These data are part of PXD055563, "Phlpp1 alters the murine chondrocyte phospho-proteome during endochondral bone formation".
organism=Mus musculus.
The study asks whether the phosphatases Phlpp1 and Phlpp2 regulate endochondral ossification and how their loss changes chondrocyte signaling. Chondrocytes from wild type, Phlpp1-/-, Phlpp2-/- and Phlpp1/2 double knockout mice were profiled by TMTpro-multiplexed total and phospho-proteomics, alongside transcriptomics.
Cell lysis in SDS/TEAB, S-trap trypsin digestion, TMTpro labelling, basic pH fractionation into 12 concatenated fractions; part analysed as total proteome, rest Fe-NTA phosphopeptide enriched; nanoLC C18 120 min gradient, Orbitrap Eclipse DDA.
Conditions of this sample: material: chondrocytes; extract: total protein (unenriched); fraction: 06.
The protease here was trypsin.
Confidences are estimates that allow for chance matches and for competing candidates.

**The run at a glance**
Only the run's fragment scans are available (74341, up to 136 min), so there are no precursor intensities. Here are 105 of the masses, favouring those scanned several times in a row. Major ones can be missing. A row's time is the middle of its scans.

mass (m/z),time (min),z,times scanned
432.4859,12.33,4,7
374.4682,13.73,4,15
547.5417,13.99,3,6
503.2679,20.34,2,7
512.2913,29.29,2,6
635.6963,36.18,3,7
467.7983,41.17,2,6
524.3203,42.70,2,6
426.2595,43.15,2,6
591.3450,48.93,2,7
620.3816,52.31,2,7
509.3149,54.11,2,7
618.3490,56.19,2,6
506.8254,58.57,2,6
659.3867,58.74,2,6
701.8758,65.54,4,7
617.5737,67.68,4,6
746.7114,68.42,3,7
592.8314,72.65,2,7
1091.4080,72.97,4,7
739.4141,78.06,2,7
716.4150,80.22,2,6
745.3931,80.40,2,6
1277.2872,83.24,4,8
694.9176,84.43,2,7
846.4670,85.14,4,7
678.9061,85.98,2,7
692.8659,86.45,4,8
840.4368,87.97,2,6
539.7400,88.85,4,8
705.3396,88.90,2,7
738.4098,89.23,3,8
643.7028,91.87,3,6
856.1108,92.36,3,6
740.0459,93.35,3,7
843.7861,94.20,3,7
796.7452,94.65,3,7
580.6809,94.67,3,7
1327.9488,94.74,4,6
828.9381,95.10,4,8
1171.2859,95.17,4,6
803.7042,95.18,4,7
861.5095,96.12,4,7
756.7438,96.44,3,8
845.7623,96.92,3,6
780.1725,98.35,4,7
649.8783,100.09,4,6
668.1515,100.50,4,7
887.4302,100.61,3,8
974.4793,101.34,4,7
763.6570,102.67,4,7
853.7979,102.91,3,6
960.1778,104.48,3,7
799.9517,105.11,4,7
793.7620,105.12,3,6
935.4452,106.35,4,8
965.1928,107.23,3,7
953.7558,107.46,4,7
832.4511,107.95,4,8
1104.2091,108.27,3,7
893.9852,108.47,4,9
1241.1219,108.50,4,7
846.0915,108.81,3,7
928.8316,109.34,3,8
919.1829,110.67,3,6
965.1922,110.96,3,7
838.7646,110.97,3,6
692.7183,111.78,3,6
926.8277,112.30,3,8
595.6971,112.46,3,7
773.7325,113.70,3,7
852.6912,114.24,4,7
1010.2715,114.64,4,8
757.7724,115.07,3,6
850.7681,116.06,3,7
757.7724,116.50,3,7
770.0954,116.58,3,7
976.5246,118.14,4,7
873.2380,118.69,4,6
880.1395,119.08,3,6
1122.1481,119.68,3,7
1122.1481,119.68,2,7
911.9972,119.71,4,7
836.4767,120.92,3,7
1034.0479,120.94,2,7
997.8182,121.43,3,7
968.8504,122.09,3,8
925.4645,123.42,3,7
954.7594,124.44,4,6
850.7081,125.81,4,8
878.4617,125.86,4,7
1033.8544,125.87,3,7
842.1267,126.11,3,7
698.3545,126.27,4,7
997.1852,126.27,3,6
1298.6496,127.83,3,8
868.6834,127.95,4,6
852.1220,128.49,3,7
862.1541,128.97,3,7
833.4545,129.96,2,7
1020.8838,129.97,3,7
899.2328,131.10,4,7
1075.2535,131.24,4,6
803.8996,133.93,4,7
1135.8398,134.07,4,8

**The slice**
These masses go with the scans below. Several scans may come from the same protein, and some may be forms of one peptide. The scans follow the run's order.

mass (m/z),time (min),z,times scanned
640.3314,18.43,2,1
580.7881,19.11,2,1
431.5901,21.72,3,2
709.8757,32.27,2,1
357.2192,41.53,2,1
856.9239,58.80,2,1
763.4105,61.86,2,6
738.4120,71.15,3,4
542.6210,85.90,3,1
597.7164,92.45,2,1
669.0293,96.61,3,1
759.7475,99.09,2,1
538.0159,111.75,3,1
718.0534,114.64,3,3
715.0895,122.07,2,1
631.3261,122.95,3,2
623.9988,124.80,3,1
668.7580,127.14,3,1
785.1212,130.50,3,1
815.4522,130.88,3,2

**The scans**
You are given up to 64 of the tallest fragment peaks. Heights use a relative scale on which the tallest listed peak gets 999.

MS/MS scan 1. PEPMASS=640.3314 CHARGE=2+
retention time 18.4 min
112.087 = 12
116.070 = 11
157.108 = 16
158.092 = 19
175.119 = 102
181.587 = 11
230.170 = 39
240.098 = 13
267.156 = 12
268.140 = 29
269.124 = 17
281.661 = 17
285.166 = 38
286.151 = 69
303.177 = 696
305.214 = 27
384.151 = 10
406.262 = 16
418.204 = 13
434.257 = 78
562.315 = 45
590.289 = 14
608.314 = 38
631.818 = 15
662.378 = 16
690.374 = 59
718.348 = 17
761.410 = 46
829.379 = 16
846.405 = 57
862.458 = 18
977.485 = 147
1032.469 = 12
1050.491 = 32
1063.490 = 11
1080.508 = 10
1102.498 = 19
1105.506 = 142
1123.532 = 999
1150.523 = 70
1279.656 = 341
Ranked matches:
  [TMTpro]-EQQATDQR	near certain, 99%
From: Protein fantom (Rpgrip1l, Q8CG73)
Peaks accounted for: imm(R-NH3) at 112.09 | y(1)-H2O at 157.11 | y(1)-NH3 at 158.09 | y(1) at 175.12 | y(2)-H2O at 285.17 | y(2)-NH3 at 286.15 | y(2) at 303.18 | cleaved tag at 305.21 | a(1) at 406.26 | y(3) at 418.20 | b(1) at 434.26 | b(2) at 562.32 | y(5) at 590.29 | precursor-NH3²⁺ at 631.82 | a(3) at 662.38 | b(3) at 690.37 | y(6) at 718.35 | b(4) at 761.41 | y(7)-NH3 at 829.38 | y(7) at 846.41 | b(5) at 862.46 | b(6) at 977.49 | precursor at 1279.66

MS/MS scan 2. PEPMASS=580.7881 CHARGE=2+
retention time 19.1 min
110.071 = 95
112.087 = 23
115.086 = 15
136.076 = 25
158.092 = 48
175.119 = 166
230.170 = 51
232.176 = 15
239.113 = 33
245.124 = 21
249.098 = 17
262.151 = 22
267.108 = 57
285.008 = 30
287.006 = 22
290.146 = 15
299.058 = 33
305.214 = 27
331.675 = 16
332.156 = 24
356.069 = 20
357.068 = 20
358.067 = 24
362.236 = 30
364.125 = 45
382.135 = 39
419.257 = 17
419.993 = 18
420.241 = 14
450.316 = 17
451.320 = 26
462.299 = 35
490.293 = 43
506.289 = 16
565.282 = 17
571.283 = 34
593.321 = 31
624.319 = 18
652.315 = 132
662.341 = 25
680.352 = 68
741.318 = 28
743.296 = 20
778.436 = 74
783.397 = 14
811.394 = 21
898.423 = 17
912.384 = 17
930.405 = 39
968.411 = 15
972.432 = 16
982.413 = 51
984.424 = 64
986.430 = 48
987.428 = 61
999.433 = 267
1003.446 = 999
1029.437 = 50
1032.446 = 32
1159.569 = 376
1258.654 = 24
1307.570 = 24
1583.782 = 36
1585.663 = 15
Ranked matches:
  [TMTpro]-NSSSMSSR picked at isotope +1	very likely, 90%
From: Transmembrane protein 131 (Tmem131, O70472)
Peaks accounted for: imm(R-NH3) at 112.09 | y(1)-NH3 at 158.09 | y(1) at 175.12 | y(2)-NH3 at 245.12 | y(2) at 262.15 | cleaved tag at 305.21 | y(3)-NH3 at 332.16 | b(1) at 419.26 | b(2) at 506.29 | precursor-H2O²⁺ at 571.28 | b(3) at 593.32 | b(4)-H2O at 662.34 | b(4) at 680.35 | y(7) at 741.32 | a(5) at 783.40 | b(5) at 811.39 | b(6) at 898.42 | precursor at 1159.57

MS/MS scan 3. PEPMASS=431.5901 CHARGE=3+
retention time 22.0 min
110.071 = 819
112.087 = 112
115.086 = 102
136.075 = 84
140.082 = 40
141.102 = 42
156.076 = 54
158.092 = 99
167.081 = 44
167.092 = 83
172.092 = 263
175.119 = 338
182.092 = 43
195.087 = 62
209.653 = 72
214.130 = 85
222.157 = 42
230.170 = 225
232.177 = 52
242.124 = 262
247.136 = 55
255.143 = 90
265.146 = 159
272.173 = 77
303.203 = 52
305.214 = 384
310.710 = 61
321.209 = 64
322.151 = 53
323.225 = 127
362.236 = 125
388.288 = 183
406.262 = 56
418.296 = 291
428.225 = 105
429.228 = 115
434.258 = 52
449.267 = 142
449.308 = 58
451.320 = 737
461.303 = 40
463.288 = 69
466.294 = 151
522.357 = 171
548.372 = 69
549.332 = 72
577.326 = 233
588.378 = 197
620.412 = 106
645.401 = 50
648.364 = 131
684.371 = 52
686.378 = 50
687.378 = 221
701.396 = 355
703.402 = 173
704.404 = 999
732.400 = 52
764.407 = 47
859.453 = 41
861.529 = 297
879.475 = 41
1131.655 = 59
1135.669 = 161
Ranked matches:
  [TMTpro]-GSQAGHK[TMTpro]	near certain, 98%
From: RRP12-like protein (Rrp12, Q6P5B0)
Peaks accounted for: imm(H) at 110.07 | cleaved tag at 305.21 | b(1) at 362.24 | b(2) at 449.27 | y(1) at 451.32 | a(3) at 549.33 | b(3) at 577.33 | y(2) at 588.38 | y(3) at 645.40 | b(4) at 648.36 | b(5)-H2O at 687.38

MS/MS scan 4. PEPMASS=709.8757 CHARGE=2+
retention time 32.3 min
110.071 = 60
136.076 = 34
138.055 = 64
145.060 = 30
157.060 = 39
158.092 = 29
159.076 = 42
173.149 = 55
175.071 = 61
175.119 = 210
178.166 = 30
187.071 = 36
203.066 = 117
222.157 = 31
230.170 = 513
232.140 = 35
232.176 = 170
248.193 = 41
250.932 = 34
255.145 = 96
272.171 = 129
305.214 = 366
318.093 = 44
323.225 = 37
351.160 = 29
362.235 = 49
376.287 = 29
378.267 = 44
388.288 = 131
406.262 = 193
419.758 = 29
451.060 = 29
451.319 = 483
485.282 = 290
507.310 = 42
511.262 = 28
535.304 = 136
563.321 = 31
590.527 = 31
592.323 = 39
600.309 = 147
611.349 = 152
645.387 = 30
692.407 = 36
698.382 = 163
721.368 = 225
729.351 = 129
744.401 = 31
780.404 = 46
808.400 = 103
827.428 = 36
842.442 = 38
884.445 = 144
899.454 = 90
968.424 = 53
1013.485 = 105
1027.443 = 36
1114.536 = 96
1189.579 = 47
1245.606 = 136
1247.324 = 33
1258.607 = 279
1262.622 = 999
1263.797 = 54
Ranked matches:
  [TMTpro]-TEGESC[Carbamidomethyl]K[TMTpro]	near certain, 99%
From: Serotransferrin (TF, Q29443, Bos taurus), a common contaminant
Peaks accounted for: cleaved tag at 305.21 | a(1) at 378.27 | b(1) at 406.26 | y(1) at 451.32 | a(2) at 507.31 | b(2) at 535.30 | b(3) at 592.32 | y(2) at 611.35 | y(3) at 698.38 | b(4) at 721.37 | a(5) at 780.40 | b(5) at 808.40 | y(4) at 827.43 | y(5) at 884.45 | b(6) at 968.42 | y(6) at 1013.49

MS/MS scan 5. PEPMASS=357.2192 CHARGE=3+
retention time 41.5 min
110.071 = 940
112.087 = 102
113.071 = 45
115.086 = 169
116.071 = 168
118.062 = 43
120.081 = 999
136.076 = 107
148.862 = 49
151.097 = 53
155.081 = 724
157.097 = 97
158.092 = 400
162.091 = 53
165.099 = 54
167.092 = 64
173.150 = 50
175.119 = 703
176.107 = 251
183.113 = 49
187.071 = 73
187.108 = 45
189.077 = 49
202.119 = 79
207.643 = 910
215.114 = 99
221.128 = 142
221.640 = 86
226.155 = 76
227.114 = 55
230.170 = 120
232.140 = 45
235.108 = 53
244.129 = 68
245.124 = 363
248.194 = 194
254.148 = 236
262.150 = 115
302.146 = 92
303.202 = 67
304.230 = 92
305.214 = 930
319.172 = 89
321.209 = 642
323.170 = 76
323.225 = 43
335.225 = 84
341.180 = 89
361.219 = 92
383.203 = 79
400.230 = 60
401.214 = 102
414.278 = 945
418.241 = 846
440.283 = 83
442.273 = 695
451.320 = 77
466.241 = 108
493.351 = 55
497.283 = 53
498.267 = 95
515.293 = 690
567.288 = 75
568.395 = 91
Ranked matches:
  [TMTpro]-HLPGVSR	near certain, 99%
From: Serine/threonine-protein phosphatase PGAM5, mitochondrial (Pgam5, Q8BX10)
Peaks accounted for: imm(H) at 110.07 | imm(R-NH3) at 112.09 | internal PG at 155.08 | internal GV at 157.10 | y(1)-NH3 at 158.09 | y(1) at 175.12 | internal VS at 187.11 | b(1)²⁺ at 221.64 | internal GVS at 244.13 | y(2)-NH3 at 245.12 | internal PGV at 254.15 | y(2) at 262.15 | cleaved tag at 305.21 | internal PGVS at 341.18 | y(3) at 361.22 | y(4)-H2O at 400.23 | y(4)-NH3 at 401.21 | a(1) at 414.28 | y(4) at 418.24 | b(1) at 442.27 | y(5)-H2O at 497.28 | y(5)-NH3 at 498.27 | y(5) at 515.29

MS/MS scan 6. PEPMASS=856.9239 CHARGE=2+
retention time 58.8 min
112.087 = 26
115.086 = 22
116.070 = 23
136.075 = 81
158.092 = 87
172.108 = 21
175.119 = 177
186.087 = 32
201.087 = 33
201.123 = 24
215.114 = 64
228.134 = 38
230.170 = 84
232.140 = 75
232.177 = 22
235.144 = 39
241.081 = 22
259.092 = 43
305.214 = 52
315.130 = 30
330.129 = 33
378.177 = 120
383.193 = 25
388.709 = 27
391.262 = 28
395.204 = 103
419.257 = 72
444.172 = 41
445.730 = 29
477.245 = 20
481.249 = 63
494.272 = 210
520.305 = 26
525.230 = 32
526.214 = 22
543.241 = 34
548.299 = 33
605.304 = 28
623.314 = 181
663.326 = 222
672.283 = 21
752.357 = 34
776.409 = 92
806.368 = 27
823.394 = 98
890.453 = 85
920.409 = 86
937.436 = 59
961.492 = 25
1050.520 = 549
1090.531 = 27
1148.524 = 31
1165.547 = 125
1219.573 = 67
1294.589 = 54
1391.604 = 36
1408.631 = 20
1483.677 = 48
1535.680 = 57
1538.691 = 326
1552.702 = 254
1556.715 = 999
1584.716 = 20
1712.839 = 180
Ranked matches:
  [TMTpro]-NEDLNAEEVYGR	near certain, 99%
From: Lanosterol 14-alpha demethylase (Cyp51a1, Q8K0C4)
Peaks accounted for: imm(R-NH3) at 112.09 | imm(Y) at 136.08 | y(1)-NH3 at 158.09 | y(1) at 175.12 | internal NA at 186.09 | internal AE at 201.09 | y(2)-NH3 at 215.11 | internal LN at 228.13 | y(2) at 232.14 | internal EE-H2O at 241.08 | internal EE at 259.09 | cleaved tag at 305.21 | internal NAE at 315.13 | internal AEE at 330.13 | y(3)-NH3 at 378.18 | a(1) at 391.26 | y(3) at 395.20 | b(1) at 419.26 | internal NAEE at 444.17 | y(4)-NH3 at 477.25 | y(4) at 494.27 | a(2) at 520.31 | b(2) at 548.30 | y(5)-H2O at 605.30 | y(5) at 623.31 | b(3) at 663.33 | y(6) at 752.36 | b(4) at 776.41 | y(7)-NH3 at 806.37 | y(7) at 823.39 | b(5) at 890.45 | y(8)-NH3 at 920.41 | y(8) at 937.44 | b(6) at 961.49 | y(9) at 1050.52 | b(7) at 1090.53 | y(10)-NH3 at 1148.52 | y(10) at 1165.55 | b(8) at 1219.57 | y(11) at 1294.59 | precursor at 1712.84

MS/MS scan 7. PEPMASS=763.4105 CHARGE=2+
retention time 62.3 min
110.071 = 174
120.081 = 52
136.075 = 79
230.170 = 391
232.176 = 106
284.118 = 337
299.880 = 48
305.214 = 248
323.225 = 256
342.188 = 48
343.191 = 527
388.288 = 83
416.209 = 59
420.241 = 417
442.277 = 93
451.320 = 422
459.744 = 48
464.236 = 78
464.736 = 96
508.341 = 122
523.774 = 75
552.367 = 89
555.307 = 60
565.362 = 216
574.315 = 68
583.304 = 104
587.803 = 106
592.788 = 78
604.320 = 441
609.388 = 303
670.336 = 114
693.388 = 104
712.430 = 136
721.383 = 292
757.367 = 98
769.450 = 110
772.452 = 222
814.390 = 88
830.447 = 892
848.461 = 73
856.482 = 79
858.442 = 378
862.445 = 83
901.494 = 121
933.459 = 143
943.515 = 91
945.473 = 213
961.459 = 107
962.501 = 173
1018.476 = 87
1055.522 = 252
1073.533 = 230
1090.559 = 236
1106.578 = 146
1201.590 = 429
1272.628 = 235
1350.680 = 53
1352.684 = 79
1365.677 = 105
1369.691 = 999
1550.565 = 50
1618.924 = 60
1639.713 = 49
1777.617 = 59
Ranked matches:
  [TMTpro]-DYSSGFGGK[TMTpro]	near certain, 99%
From: Src substrate cortactin (Cttn, Q60598)
Peaks accounted for: imm(F) at 120.08 | imm(Y) at 136.08 | cleaved tag at 305.21 | b(1) at 420.24 | y(1) at 451.32 | y(2) at 508.34 | a(2) at 555.31 | y(3) at 565.36 | b(2) at 583.30 | b(3) at 670.34 | y(4) at 712.43 | b(4) at 757.37 | y(5) at 769.45 | b(5) at 814.39 | y(6) at 856.48 | a(6) at 933.46 | y(7) at 943.52 | b(6) at 961.46 | b(7) at 1018.48 | y(8) at 1106.58

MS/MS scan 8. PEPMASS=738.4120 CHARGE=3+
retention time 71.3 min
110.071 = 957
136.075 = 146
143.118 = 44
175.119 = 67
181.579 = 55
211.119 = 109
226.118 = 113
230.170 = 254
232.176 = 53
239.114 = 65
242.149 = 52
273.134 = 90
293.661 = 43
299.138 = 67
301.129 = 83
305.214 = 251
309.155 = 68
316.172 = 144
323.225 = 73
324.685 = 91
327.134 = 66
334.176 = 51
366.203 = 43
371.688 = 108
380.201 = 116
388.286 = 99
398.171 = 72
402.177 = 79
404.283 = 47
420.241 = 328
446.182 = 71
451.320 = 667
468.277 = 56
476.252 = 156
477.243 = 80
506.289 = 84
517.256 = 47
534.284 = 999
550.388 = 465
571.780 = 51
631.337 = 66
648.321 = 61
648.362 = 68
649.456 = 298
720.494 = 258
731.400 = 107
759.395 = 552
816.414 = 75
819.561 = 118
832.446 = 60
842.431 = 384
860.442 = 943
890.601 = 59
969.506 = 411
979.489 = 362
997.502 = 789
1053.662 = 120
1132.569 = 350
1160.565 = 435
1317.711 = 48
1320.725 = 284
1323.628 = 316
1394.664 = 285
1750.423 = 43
Ranked matches:
  [TMTpro]-DNPQTHYYAVAVVK[TMTpro]	near certain, 99%
From: Serotransferrin (TF, Q29443, Bos taurus), a common contaminant
Peaks accounted for: imm(H) at 110.07 | imm(Y) at 136.08 | internal TH-CO at 211.12 | internal PQ at 226.12 | internal TH at 239.11 | internal AVA at 242.15 | internal HY-CO at 273.13 | internal YY-CO at 299.14 | internal HY at 301.13 | cleaved tag at 305.21 | internal YY at 327.13 | internal YAV at 334.18 | internal YYA at 398.17 | internal THY at 402.18 | b(1) at 420.24 | y(1) at 451.32 | a(2) at 506.29 | b(2)-NH3 at 517.26 | b(2) at 534.28 | y(2) at 550.39 | b(7)-H2O²⁺ at 571.78 | b(3) at 631.34 | y(3) at 649.46 | y(4) at 720.49 | a(4) at 731.40 | b(4) at 759.40 | y(5) at 819.56 | a(5) at 832.45 | b(5)-H2O at 842.43 | b(5) at 860.44 | y(6) at 890.60 | a(6) at 969.51 | b(6)-H2O at 979.49 | b(6) at 997.50 | y(7) at 1053.66 | a(7) at 1132.57 | b(7) at 1160.57 | b(8) at 1323.63 | b(9) at 1394.66

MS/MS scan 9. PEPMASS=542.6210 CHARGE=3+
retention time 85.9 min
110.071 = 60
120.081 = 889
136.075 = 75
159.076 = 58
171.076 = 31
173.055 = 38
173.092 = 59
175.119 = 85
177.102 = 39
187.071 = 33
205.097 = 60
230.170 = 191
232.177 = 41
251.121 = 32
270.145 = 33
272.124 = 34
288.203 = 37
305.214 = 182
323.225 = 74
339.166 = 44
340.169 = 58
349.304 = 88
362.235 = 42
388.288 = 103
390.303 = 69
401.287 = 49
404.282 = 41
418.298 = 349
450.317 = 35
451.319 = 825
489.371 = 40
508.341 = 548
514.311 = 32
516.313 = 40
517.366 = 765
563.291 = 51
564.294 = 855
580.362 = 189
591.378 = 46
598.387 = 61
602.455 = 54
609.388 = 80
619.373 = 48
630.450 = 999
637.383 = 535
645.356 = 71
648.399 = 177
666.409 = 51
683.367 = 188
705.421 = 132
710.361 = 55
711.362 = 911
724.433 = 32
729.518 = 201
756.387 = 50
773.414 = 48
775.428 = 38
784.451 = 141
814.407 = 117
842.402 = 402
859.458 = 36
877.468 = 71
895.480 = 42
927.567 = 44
Ranked matches:
  [TMTpro]-GSDFMFGEK[TMTpro]	near certain, 99%
From: RRP12-like protein (Rrp12, Q6P5B0)
Peaks accounted for: imm(F) at 120.08 | internal GE-CO at 159.08 | internal FG-CO at 177.10 | internal GE at 187.07 | internal FG at 205.10 | cleaved tag at 305.21 | b(1) at 362.24 | y(1) at 451.32 | b(3) at 564.29 | y(2) at 580.36 | y(3)-H2O at 619.37 | y(3) at 637.38 | a(4) at 683.37 | b(4) at 711.36 | y(4) at 784.45 | a(5) at 814.41 | b(5) at 842.40

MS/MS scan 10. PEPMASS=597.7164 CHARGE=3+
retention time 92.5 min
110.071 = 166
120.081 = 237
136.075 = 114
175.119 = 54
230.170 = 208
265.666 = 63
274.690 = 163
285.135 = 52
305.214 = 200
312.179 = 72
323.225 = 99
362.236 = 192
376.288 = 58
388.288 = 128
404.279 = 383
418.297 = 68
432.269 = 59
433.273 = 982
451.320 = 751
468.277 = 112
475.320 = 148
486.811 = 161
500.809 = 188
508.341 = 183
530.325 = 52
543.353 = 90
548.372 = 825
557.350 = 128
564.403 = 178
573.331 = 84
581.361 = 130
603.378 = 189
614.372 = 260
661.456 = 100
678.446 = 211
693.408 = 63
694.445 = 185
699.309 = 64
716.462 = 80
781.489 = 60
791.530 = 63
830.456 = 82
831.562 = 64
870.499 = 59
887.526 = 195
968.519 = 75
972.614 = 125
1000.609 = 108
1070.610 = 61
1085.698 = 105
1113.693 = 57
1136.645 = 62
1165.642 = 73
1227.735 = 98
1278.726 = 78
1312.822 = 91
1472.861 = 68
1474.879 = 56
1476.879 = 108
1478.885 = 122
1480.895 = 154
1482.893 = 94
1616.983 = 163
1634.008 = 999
Ranked matches:
  [TMTpro]-REPLSLINLK[TMTpro]	near certain, 99%
From: Serine/threonine-protein phosphatase PGAM5, mitochondrial (Pgam5, Q8BX10)
Peaks accounted for: cleaved tag at 305.21 | y(1) at 451.32 | b(6)²⁺ at 500.81 | b(7)²⁺ at 557.35 | y(2) at 564.40 | b(2)-NH3 at 573.33 | b(8)²⁺ at 614.37 | y(3) at 678.45 | y(4) at 791.53 | b(5)-NH3 at 870.50 | b(5) at 887.53 | a(6) at 972.61 | b(6) at 1000.61 | a(7) at 1085.70 | b(7) at 1113.69 | b(8) at 1227.74 | y(9)-H2O at 1312.82

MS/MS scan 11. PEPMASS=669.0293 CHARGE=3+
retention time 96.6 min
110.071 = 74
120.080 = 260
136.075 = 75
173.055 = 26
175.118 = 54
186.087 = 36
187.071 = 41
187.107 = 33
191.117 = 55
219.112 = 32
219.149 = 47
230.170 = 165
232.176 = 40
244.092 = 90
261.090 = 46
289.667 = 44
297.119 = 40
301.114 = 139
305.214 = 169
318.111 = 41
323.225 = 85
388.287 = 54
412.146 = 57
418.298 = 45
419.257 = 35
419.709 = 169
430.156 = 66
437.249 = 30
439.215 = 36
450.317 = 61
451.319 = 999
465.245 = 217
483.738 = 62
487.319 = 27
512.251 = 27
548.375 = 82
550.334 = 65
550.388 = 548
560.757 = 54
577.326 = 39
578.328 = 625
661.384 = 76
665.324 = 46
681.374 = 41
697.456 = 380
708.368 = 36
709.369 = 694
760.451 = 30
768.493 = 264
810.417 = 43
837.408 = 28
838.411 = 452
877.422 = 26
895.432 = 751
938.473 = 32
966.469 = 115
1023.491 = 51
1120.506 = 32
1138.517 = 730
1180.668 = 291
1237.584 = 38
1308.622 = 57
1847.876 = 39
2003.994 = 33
Ranked matches:
  [TMTpro]-C[Carbamidomethyl]LMEGAGDVAFVK[TMTpro]	near certain, 99%
From: Serotransferrin (TF, Q29443, Bos taurus), a common contaminant
Peaks accounted for: imm(F) at 120.08 | internal GD at 173.06 | internal GAG at 186.09 | internal EG at 187.07 | internal AF-CO at 191.12 | internal AF at 219.11 | internal AGD at 244.09 | internal ME at 261.09 | internal GAGD at 301.11 | cleaved tag at 305.21 | internal MEG at 318.11 | a(1) at 437.25 | y(1) at 451.32 | b(1) at 465.25 | a(2) at 550.33 | y(2) at 550.39 | b(2) at 578.33 | a(3) at 681.37 | y(3) at 697.46 | b(3) at 709.37 | y(4) at 768.49 | a(4) at 810.42 | b(4) at 838.41 | b(5)-H2O at 877.42 | b(5) at 895.43 | a(6) at 938.47 | b(6) at 966.47 | b(7) at 1023.49 | b(8)-H2O at 1120.51 | b(8) at 1138.52 | b(9) at 1237.58 | b(10) at 1308.62

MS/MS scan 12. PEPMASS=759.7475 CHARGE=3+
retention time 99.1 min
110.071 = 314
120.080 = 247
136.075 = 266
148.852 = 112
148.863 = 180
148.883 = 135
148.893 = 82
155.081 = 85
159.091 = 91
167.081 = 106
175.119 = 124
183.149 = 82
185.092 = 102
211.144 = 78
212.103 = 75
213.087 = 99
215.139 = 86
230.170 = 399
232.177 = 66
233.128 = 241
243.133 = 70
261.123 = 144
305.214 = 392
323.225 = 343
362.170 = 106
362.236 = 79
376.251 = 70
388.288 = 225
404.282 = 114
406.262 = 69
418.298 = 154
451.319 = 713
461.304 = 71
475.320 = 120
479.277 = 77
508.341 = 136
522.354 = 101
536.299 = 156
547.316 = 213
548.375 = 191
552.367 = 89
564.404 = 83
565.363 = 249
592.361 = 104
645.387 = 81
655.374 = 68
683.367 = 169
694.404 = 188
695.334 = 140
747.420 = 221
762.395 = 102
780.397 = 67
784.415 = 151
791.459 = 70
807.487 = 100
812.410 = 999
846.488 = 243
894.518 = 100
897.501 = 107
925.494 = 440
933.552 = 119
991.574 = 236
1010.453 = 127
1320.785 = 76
Ranked matches:
  [TMTpro]-GSSFELPYTPSLENK[TMTpro]	near certain, 99%
From: Transmembrane protein 131 (Tmem131, O70472)
Peaks accounted for: imm(F) at 120.08 | imm(Y) at 136.08 | cleaved tag at 305.21 | internal PYT at 362.17 | b(1) at 362.24 | y(1) at 451.32 | b(3) at 536.30 | y(2) at 565.36 | a(4) at 655.37 | b(4) at 683.37 | y(3) at 694.40 | a(5) at 784.42 | y(4) at 807.49 | b(5) at 812.41 | y(5) at 894.52 | a(6) at 897.50 | b(6) at 925.49 | y(6) at 991.57

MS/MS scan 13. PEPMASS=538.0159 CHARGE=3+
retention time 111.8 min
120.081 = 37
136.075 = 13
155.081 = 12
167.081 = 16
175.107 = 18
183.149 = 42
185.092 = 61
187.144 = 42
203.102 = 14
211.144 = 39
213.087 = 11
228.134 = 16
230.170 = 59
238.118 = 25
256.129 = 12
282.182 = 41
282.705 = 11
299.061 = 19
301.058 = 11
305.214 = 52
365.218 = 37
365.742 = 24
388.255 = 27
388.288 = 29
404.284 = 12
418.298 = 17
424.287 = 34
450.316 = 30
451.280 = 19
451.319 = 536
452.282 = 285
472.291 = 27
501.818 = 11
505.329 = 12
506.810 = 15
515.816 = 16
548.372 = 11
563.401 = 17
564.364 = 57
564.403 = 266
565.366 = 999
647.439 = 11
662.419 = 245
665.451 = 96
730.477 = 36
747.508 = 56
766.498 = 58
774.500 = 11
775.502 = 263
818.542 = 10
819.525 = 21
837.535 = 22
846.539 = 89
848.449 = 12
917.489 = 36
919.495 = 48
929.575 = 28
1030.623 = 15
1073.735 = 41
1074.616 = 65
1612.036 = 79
Ranked matches:
  [TMTpro]-FLPLATTLK[TMTpro]	near certain, 99%
From: RRP12-like protein (Rrp12, Q6P5B0)
Peaks accounted for: imm(F) at 120.08 | internal TT-CO at 175.11 | internal LP-CO at 183.15 | internal TT-H2O at 185.09 | internal TT at 203.10 | internal LP at 211.14 | internal PLA at 282.18 | y(2)²⁺ at 282.71 | cleaved tag at 305.21 | a(1) at 424.29 | y(1) at 451.32 | b(1) at 452.28 | y(2) at 564.40 | b(2) at 565.37 | y(3)-H2O at 647.44 | b(3) at 662.42 | y(3) at 665.45 | a(4) at 747.51 | y(4) at 766.50 | b(4) at 775.50 | a(5) at 818.54 | y(5)-H2O at 819.53 | y(5) at 837.54 | b(5) at 846.54 | b(6)-H2O at 929.58 | b(7)-H2O at 1030.62 | precursor at 1612.04

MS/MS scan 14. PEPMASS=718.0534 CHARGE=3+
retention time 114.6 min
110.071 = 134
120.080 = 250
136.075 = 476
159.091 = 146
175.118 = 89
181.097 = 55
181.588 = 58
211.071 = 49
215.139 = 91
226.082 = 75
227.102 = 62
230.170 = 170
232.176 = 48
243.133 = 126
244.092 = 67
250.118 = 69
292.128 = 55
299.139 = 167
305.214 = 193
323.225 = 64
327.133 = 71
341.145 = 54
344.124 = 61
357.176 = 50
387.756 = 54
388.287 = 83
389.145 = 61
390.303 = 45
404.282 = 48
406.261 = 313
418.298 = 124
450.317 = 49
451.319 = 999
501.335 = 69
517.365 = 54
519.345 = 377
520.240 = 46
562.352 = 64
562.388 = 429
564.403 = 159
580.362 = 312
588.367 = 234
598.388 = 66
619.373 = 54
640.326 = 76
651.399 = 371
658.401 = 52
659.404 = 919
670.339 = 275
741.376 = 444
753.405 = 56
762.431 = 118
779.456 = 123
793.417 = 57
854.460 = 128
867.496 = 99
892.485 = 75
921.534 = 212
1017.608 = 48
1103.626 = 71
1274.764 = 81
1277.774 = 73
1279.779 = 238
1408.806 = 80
Ranked matches:
  [TMTpro]-TIC[Trioxidation]AILENYQAEK[TMTpro]	very likely, 90%
From: Serine--tRNA ligase, cytoplasmic (Sars1, P26638)
Peaks accounted for: imm(Y) at 136.08 | internal LE-CO at 215.14 | internal EN-H2O at 226.08 | internal LE at 243.13 | internal EN at 244.09 | internal YQ at 292.13 | cleaved tag at 305.21 | internal LEN at 357.18 | b(1) at 406.26 | y(1) at 451.32 | b(2)-H2O at 501.34 | b(2) at 519.35 | internal LENY at 520.24 | y(2)-H2O at 562.35 | y(2) at 580.36 | y(3) at 651.40 | b(3) at 670.34 | b(4) at 741.38 | y(4)-NH3 at 762.43 | y(4) at 779.46 | b(5) at 854.46

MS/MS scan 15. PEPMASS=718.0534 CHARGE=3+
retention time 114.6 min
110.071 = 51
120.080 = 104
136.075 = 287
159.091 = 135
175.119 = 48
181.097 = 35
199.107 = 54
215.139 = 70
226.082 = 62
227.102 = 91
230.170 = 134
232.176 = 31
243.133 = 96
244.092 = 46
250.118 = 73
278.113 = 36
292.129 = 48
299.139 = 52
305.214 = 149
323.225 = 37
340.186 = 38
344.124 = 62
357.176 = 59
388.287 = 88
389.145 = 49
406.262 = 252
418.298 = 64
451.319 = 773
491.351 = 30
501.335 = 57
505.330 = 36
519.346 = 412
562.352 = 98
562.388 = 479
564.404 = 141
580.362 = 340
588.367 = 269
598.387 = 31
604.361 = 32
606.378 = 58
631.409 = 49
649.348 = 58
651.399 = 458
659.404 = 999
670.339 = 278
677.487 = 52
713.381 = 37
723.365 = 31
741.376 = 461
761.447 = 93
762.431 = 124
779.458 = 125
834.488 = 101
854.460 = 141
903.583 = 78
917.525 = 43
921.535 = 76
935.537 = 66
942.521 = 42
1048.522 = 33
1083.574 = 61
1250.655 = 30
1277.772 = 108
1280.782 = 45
Same precursor as scan 14 and at about the same time. Recurring here: scan 14's b(2), b(3), b(4), b(5), y(1), y(2), y(3) and y(4).
Ranked matches:
  [TMTpro]-TIC[Trioxidation]AILENYQAEK[TMTpro]	very likely, 90%
From: Serine--tRNA ligase, cytoplasmic (Sars1, P26638)
Peaks accounted for: imm(Y) at 136.08 | internal LE-CO at 215.14 | internal EN-H2O at 226.08 | internal LE at 243.13 | internal EN at 244.09 | internal NY-CO at 250.12 | internal NY at 278.11 | internal YQ at 292.13 | cleaved tag at 305.21 | internal LEN at 357.18 | b(1) at 406.26 | y(1) at 451.32 | a(2) at 491.35 | b(2)-H2O at 501.34 | b(2) at 519.35 | y(2)-H2O at 562.35 | y(2) at 580.36 | y(3) at 651.40 | b(3) at 670.34 | a(4) at 713.38 | b(4)-H2O at 723.37 | b(4) at 741.38 | y(4)-H2O at 761.45 | y(4)-NH3 at 762.43 | y(4) at 779.46 | b(5) at 854.46 | y(5) at 942.52

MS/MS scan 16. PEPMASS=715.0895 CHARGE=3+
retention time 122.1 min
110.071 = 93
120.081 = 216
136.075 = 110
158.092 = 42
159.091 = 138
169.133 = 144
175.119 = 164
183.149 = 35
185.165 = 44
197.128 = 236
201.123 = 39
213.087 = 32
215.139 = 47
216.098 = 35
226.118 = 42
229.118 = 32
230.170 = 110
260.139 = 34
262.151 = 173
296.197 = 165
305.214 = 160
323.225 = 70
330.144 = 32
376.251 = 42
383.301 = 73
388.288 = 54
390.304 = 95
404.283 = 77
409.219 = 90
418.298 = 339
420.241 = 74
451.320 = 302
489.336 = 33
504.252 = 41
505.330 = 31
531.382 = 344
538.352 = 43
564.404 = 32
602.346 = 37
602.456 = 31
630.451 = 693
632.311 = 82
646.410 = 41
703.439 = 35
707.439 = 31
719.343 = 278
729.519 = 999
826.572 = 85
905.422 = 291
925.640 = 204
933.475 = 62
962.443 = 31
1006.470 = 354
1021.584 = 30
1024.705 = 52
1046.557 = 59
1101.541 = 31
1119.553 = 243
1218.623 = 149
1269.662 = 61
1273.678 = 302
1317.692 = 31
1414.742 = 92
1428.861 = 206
Ranked matches:
  [TMTpro]-IIVVPVVITWSQNTNR	near certain, 99%
From: Retrotransposon-derived protein PEG10 (Peg10, Q7TN75)
Peaks accounted for: y(1)-NH3 at 158.09 | imm(W) at 159.09 | internal VP-CO at 169.13 | y(1) at 175.12 | internal VP at 197.13 | internal IT at 215.14 | internal SQ at 216.10 | internal VVP at 296.20 | cleaved tag at 305.21 | a(1) at 390.30 | b(1) at 418.30 | y(4) at 504.25 | b(2) at 531.38 | a(3) at 602.46 | b(3) at 630.45 | y(5) at 632.31 | y(6) at 719.34 | b(4) at 729.52 | b(5) at 826.57 | y(7) at 905.42 | b(6) at 925.64 | y(8) at 1006.47 | b(7) at 1024.71 | y(9)-H2O at 1101.54 | y(9) at 1119.55 | y(10) at 1218.62 | y(11) at 1317.69 | y(12) at 1414.74

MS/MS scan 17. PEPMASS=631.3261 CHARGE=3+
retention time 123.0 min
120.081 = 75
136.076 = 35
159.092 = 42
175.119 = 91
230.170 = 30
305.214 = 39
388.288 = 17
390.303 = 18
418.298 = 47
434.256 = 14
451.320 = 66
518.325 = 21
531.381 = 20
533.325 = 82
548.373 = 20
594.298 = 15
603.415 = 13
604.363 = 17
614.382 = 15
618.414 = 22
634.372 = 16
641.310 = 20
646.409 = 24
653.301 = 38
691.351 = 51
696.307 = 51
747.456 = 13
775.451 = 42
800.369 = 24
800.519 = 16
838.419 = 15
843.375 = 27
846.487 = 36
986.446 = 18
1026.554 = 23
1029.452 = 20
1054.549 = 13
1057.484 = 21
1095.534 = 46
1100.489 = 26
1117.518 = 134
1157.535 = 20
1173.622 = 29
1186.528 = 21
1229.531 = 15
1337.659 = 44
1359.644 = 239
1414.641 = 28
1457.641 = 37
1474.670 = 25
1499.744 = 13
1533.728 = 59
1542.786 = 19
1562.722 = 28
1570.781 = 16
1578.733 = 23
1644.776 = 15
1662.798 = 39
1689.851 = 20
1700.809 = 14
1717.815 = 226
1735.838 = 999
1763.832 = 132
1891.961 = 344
Ranked matches: unknown

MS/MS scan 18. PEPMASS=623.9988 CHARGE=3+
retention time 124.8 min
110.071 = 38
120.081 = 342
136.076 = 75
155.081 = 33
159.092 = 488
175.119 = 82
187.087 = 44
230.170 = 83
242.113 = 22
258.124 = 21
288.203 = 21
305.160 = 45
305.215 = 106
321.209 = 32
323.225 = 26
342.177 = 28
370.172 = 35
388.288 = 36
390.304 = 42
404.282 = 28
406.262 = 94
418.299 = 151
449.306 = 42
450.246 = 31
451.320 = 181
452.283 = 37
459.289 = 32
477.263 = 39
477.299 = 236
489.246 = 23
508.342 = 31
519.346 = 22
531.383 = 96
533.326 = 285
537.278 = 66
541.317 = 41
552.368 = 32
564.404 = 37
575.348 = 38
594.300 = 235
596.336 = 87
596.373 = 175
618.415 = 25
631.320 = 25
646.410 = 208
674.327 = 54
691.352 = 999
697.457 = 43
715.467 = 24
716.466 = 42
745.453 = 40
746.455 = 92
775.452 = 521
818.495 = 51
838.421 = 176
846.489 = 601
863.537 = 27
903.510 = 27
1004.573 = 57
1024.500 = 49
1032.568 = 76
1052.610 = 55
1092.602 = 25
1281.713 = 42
Ranked matches:
  [TMTpro]-LDLEAWFPGSGAFR	near certain, 99%
From: Serine--tRNA ligase, cytoplasmic (Sars1, P26638)
Peaks accounted for: imm(F) at 120.08 | internal PG at 155.08 | imm(W) at 159.09 | y(1) at 175.12 | internal PGS at 242.11 | internal AW at 258.12 | y(2)-NH3 at 305.16 | cleaved tag at 305.22 | internal PGSGA at 370.17 | a(1) at 390.30 | b(1) at 418.30 | y(4) at 450.25 | b(2) at 533.33 | y(5) at 537.28 | y(6) at 594.30 | a(3) at 618.42 | b(3) at 646.41 | y(7)-NH3 at 674.33 | y(7) at 691.35 | b(4) at 775.45 | a(5) at 818.50 | y(8) at 838.42 | b(5) at 846.49 | a(6) at 1004.57 | y(9) at 1024.50 | b(6) at 1032.57

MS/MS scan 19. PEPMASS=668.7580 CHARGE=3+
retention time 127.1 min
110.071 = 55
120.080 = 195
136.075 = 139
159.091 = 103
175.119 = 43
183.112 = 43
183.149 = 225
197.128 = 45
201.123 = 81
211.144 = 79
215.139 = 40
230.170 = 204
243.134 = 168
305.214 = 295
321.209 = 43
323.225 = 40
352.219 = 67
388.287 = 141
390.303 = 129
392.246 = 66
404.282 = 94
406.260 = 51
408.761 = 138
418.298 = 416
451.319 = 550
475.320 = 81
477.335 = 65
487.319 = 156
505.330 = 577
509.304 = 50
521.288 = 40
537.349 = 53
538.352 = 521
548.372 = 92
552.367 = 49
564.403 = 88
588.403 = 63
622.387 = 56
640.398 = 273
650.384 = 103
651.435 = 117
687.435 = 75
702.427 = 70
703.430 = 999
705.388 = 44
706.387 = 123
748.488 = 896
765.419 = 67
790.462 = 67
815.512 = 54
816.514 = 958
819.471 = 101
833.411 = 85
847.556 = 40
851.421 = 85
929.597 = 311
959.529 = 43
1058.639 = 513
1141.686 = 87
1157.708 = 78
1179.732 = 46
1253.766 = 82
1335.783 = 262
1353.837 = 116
Ranked matches:
  [TMTpro]-LGLDILEVVPISK[TMTpro]	near certain, 99%
From: Probable ATP-dependent RNA helicase DHX40 (Dhx40, Q6PE54)
Peaks accounted for: internal IS-H2O at 183.11 | internal PI-CO at 183.15 | internal VP at 197.13 | internal IS at 201.12 | internal PI at 211.14 | internal LE-CO at 215.14 | internal LE at 243.13 | cleaved tag at 305.21 | a(1) at 390.30 | b(1) at 418.30 | y(1) at 451.32 | b(2) at 475.32 | y(2) at 538.35 | b(3) at 588.40 | y(3) at 651.44 | b(4) at 703.43 | y(4) at 748.49 | b(5) at 816.51 | y(5) at 847.56 | b(6) at 929.60 | b(7) at 1058.64 | b(8) at 1157.71 | b(10) at 1353.84

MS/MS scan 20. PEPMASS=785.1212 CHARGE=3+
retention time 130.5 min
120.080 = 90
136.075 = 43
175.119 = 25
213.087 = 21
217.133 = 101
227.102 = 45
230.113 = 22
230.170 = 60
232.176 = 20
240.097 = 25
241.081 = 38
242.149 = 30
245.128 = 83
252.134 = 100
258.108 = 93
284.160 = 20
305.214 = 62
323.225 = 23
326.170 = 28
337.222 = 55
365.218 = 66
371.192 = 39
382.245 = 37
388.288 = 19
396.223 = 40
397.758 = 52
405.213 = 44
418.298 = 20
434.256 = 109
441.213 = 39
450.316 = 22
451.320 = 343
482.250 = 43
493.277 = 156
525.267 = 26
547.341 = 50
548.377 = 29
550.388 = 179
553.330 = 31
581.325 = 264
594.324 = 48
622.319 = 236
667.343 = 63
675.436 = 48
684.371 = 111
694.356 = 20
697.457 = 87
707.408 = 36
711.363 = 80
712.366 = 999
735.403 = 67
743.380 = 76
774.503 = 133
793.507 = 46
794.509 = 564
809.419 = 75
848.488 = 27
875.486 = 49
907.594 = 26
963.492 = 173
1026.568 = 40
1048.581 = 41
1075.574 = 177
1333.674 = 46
Ranked matches:
  [TMTpro]-EFMPPGLQELIPFVK[TMTpro]	near certain, 99%
From: Serine--tRNA ligase, cytoplasmic (Sars1, P26638)
Peaks accounted for: imm(F) at 120.08 | internal PF-CO at 217.13 | internal QE-CO at 230.11 | internal QE-H2O at 240.10 | internal LQ at 242.15 | internal PF at 245.13 | internal PPG at 252.13 | internal QE at 258.11 | cleaved tag at 305.21 | internal PPGL at 365.22 | internal LQE at 371.19 | internal PGLQ at 396.22 | y(4)²⁺ at 397.76 | b(1) at 434.26 | y(1) at 451.32 | internal PPGLQ at 493.28 | internal PGLQE at 525.27 | y(2) at 550.39 | a(2) at 553.33 | b(2) at 581.33 | internal PPGLQE at 622.32 | a(3) at 684.37 | b(3)-H2O at 694.36 | y(3) at 697.46 | b(3) at 712.37 | y(4) at 794.51 | b(4) at 809.42 | y(5) at 907.59 | b(6) at 963.49 | b(9) at 1333.67

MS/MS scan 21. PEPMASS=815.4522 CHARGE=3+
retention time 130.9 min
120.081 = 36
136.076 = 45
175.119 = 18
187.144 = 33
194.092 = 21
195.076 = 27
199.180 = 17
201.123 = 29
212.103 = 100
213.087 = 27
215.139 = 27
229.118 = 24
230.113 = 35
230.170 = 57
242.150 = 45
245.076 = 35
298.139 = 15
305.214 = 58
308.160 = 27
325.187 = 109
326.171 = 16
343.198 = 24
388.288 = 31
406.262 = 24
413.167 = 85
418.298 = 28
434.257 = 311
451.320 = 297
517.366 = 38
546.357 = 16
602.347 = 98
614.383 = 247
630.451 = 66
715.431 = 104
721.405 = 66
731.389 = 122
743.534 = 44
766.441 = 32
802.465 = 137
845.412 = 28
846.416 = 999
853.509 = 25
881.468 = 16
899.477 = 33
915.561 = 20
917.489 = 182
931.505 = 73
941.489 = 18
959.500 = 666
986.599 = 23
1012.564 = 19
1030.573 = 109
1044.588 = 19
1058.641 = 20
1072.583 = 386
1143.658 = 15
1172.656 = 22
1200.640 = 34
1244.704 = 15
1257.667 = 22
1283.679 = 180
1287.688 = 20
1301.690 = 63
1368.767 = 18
Ranked matches:
  [TMTpro]-EPAEDILQTLLDSTYK[TMTpro]	near certain, 99%
From: Lanosterol 14-alpha demethylase (Cyp51a1, Q8K0C4)
Peaks accounted for: imm(Y) at 136.08 | internal TL-CO at 187.14 | internal DI-CO at 201.12 | internal QT-H2O at 212.10 | internal TL at 215.14 | internal DI at 229.12 | internal QT at 230.11 | internal LQ at 242.15 | internal ED at 245.08 | internal PAE at 298.14 | cleaved tag at 305.21 | internal LQT-H2O at 325.19 | internal LQT at 343.20 | a(1) at 406.26 | internal PAED at 413.17 | b(1) at 434.26 | y(1) at 451.32 | b(3) at 602.35 | y(2) at 614.38 | y(3) at 715.43 | b(4) at 731.39 | y(4) at 802.47 | b(5) at 846.42 | y(5)-H2O at 899.48 | y(5) at 917.49 | a(6) at 931.51 | b(6)-H2O at 941.49 | b(6) at 959.50 | y(6)-H2O at 1012.56 | y(6) at 1030.57 | a(7) at 1044.59 | b(7) at 1072.58 | y(7) at 1143.66 | b(8) at 1200.64 | y(8) at 1244.70 | b(9)-H2O at 1283.68 | b(9) at 1301.69

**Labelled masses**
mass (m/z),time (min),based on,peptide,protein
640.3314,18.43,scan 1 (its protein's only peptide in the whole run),[TMTpro]-EQQATDQR,Rpgrip1l (rests on one peptide)
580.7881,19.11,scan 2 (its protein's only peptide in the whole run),[TMTpro]-NSSSMSSR picked at isotope +1,Tmem131 (rests on one peptide)
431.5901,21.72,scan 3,[TMTpro]-GSQAGHK[TMTpro],Rrp12
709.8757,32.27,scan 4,[TMTpro]-TEGESC[Carbamidomethyl]K[TMTpro],"TF of Bos taurus, a contaminant"
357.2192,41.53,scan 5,[TMTpro]-HLPGVSR,Pgam5
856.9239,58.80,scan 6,[TMTpro]-NEDLNAEEVYGR,Cyp51a1
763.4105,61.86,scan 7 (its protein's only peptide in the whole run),[TMTpro]-DYSSGFGGK[TMTpro],Cttn (rests on one peptide)
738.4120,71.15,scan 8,[TMTpro]-DNPQTHYYAVAVVK[TMTpro],"TF of Bos taurus, a contaminant"
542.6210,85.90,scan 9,[TMTpro]-GSDFMFGEK[TMTpro],Rrp12
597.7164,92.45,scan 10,[TMTpro]-REPLSLINLK[TMTpro],Pgam5
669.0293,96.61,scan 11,[TMTpro]-C[Carbamidomethyl]LMEGAGDVAFVK[TMTpro],"TF of Bos taurus, a contaminant"
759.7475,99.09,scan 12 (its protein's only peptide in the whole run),[TMTpro]-GSSFELPYTPSLENK[TMTpro],Tmem131 (rests on one peptide)
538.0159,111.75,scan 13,[TMTpro]-FLPLATTLK[TMTpro],Rrp12
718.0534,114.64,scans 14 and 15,[TMTpro]-TIC[Trioxidation]AILENYQAEK[TMTpro],Sars1
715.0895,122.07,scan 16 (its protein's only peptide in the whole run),[TMTpro]-IIVVPVVITWSQNTNR,Peg10 (rests on one peptide)
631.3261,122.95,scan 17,unassigned,-
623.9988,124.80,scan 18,[TMTpro]-LDLEAWFPGSGAFR,Sars1
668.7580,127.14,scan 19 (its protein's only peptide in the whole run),[TMTpro]-LGLDILEVVPISK[TMTpro],Dhx40 (rests on one peptide)
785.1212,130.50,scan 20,[TMTpro]-EFMPPGLQELIPFVK[TMTpro],Sars1
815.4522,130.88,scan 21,[TMTpro]-EPAEDILQTLLDSTYK[TMTpro],Cyp51a1

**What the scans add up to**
- Scans 2 and 12: 2 peptides of Transmembrane protein 131 (Tmem131, O70472). These scans cover residues 1235-1242 and 1479-1493 of its 1877 residues.
- Scans 3, 9 and 13: 3 peptides of RRP12-like protein (Rrp12, Q6P5B0). These scans cover residues 266-274, 590-598 and 1280-1286 of its 1295 residues.
- Scans 4, 8 and 11: 3 peptides of Serotransferrin (TF, Q29443, Bos taurus), a common contaminant. These scans cover residues 107-120, 217-229 and 436-442 of its 704 residues.
- Scans 5 and 10: 2 peptides of Serine/threonine-protein phosphatase PGAM5, mitochondrial (Pgam5, Q8BX10). These scans cover residues 64-73 and 162-168 of its 288 residues.
- Scans 6 and 21: 2 peptides of Lanosterol 14-alpha demethylase (Cyp51a1, Q8K0C4). These scans cover residues 122-133 and 276-291 of its 503 residues.
- Scans 14, 15, 18 and 20: 3 peptides of Serine--tRNA ligase, cytoplasmic (Sars1, P26638). These scans cover residues 377-390, 436-448 and 458-472 of its 512 residues.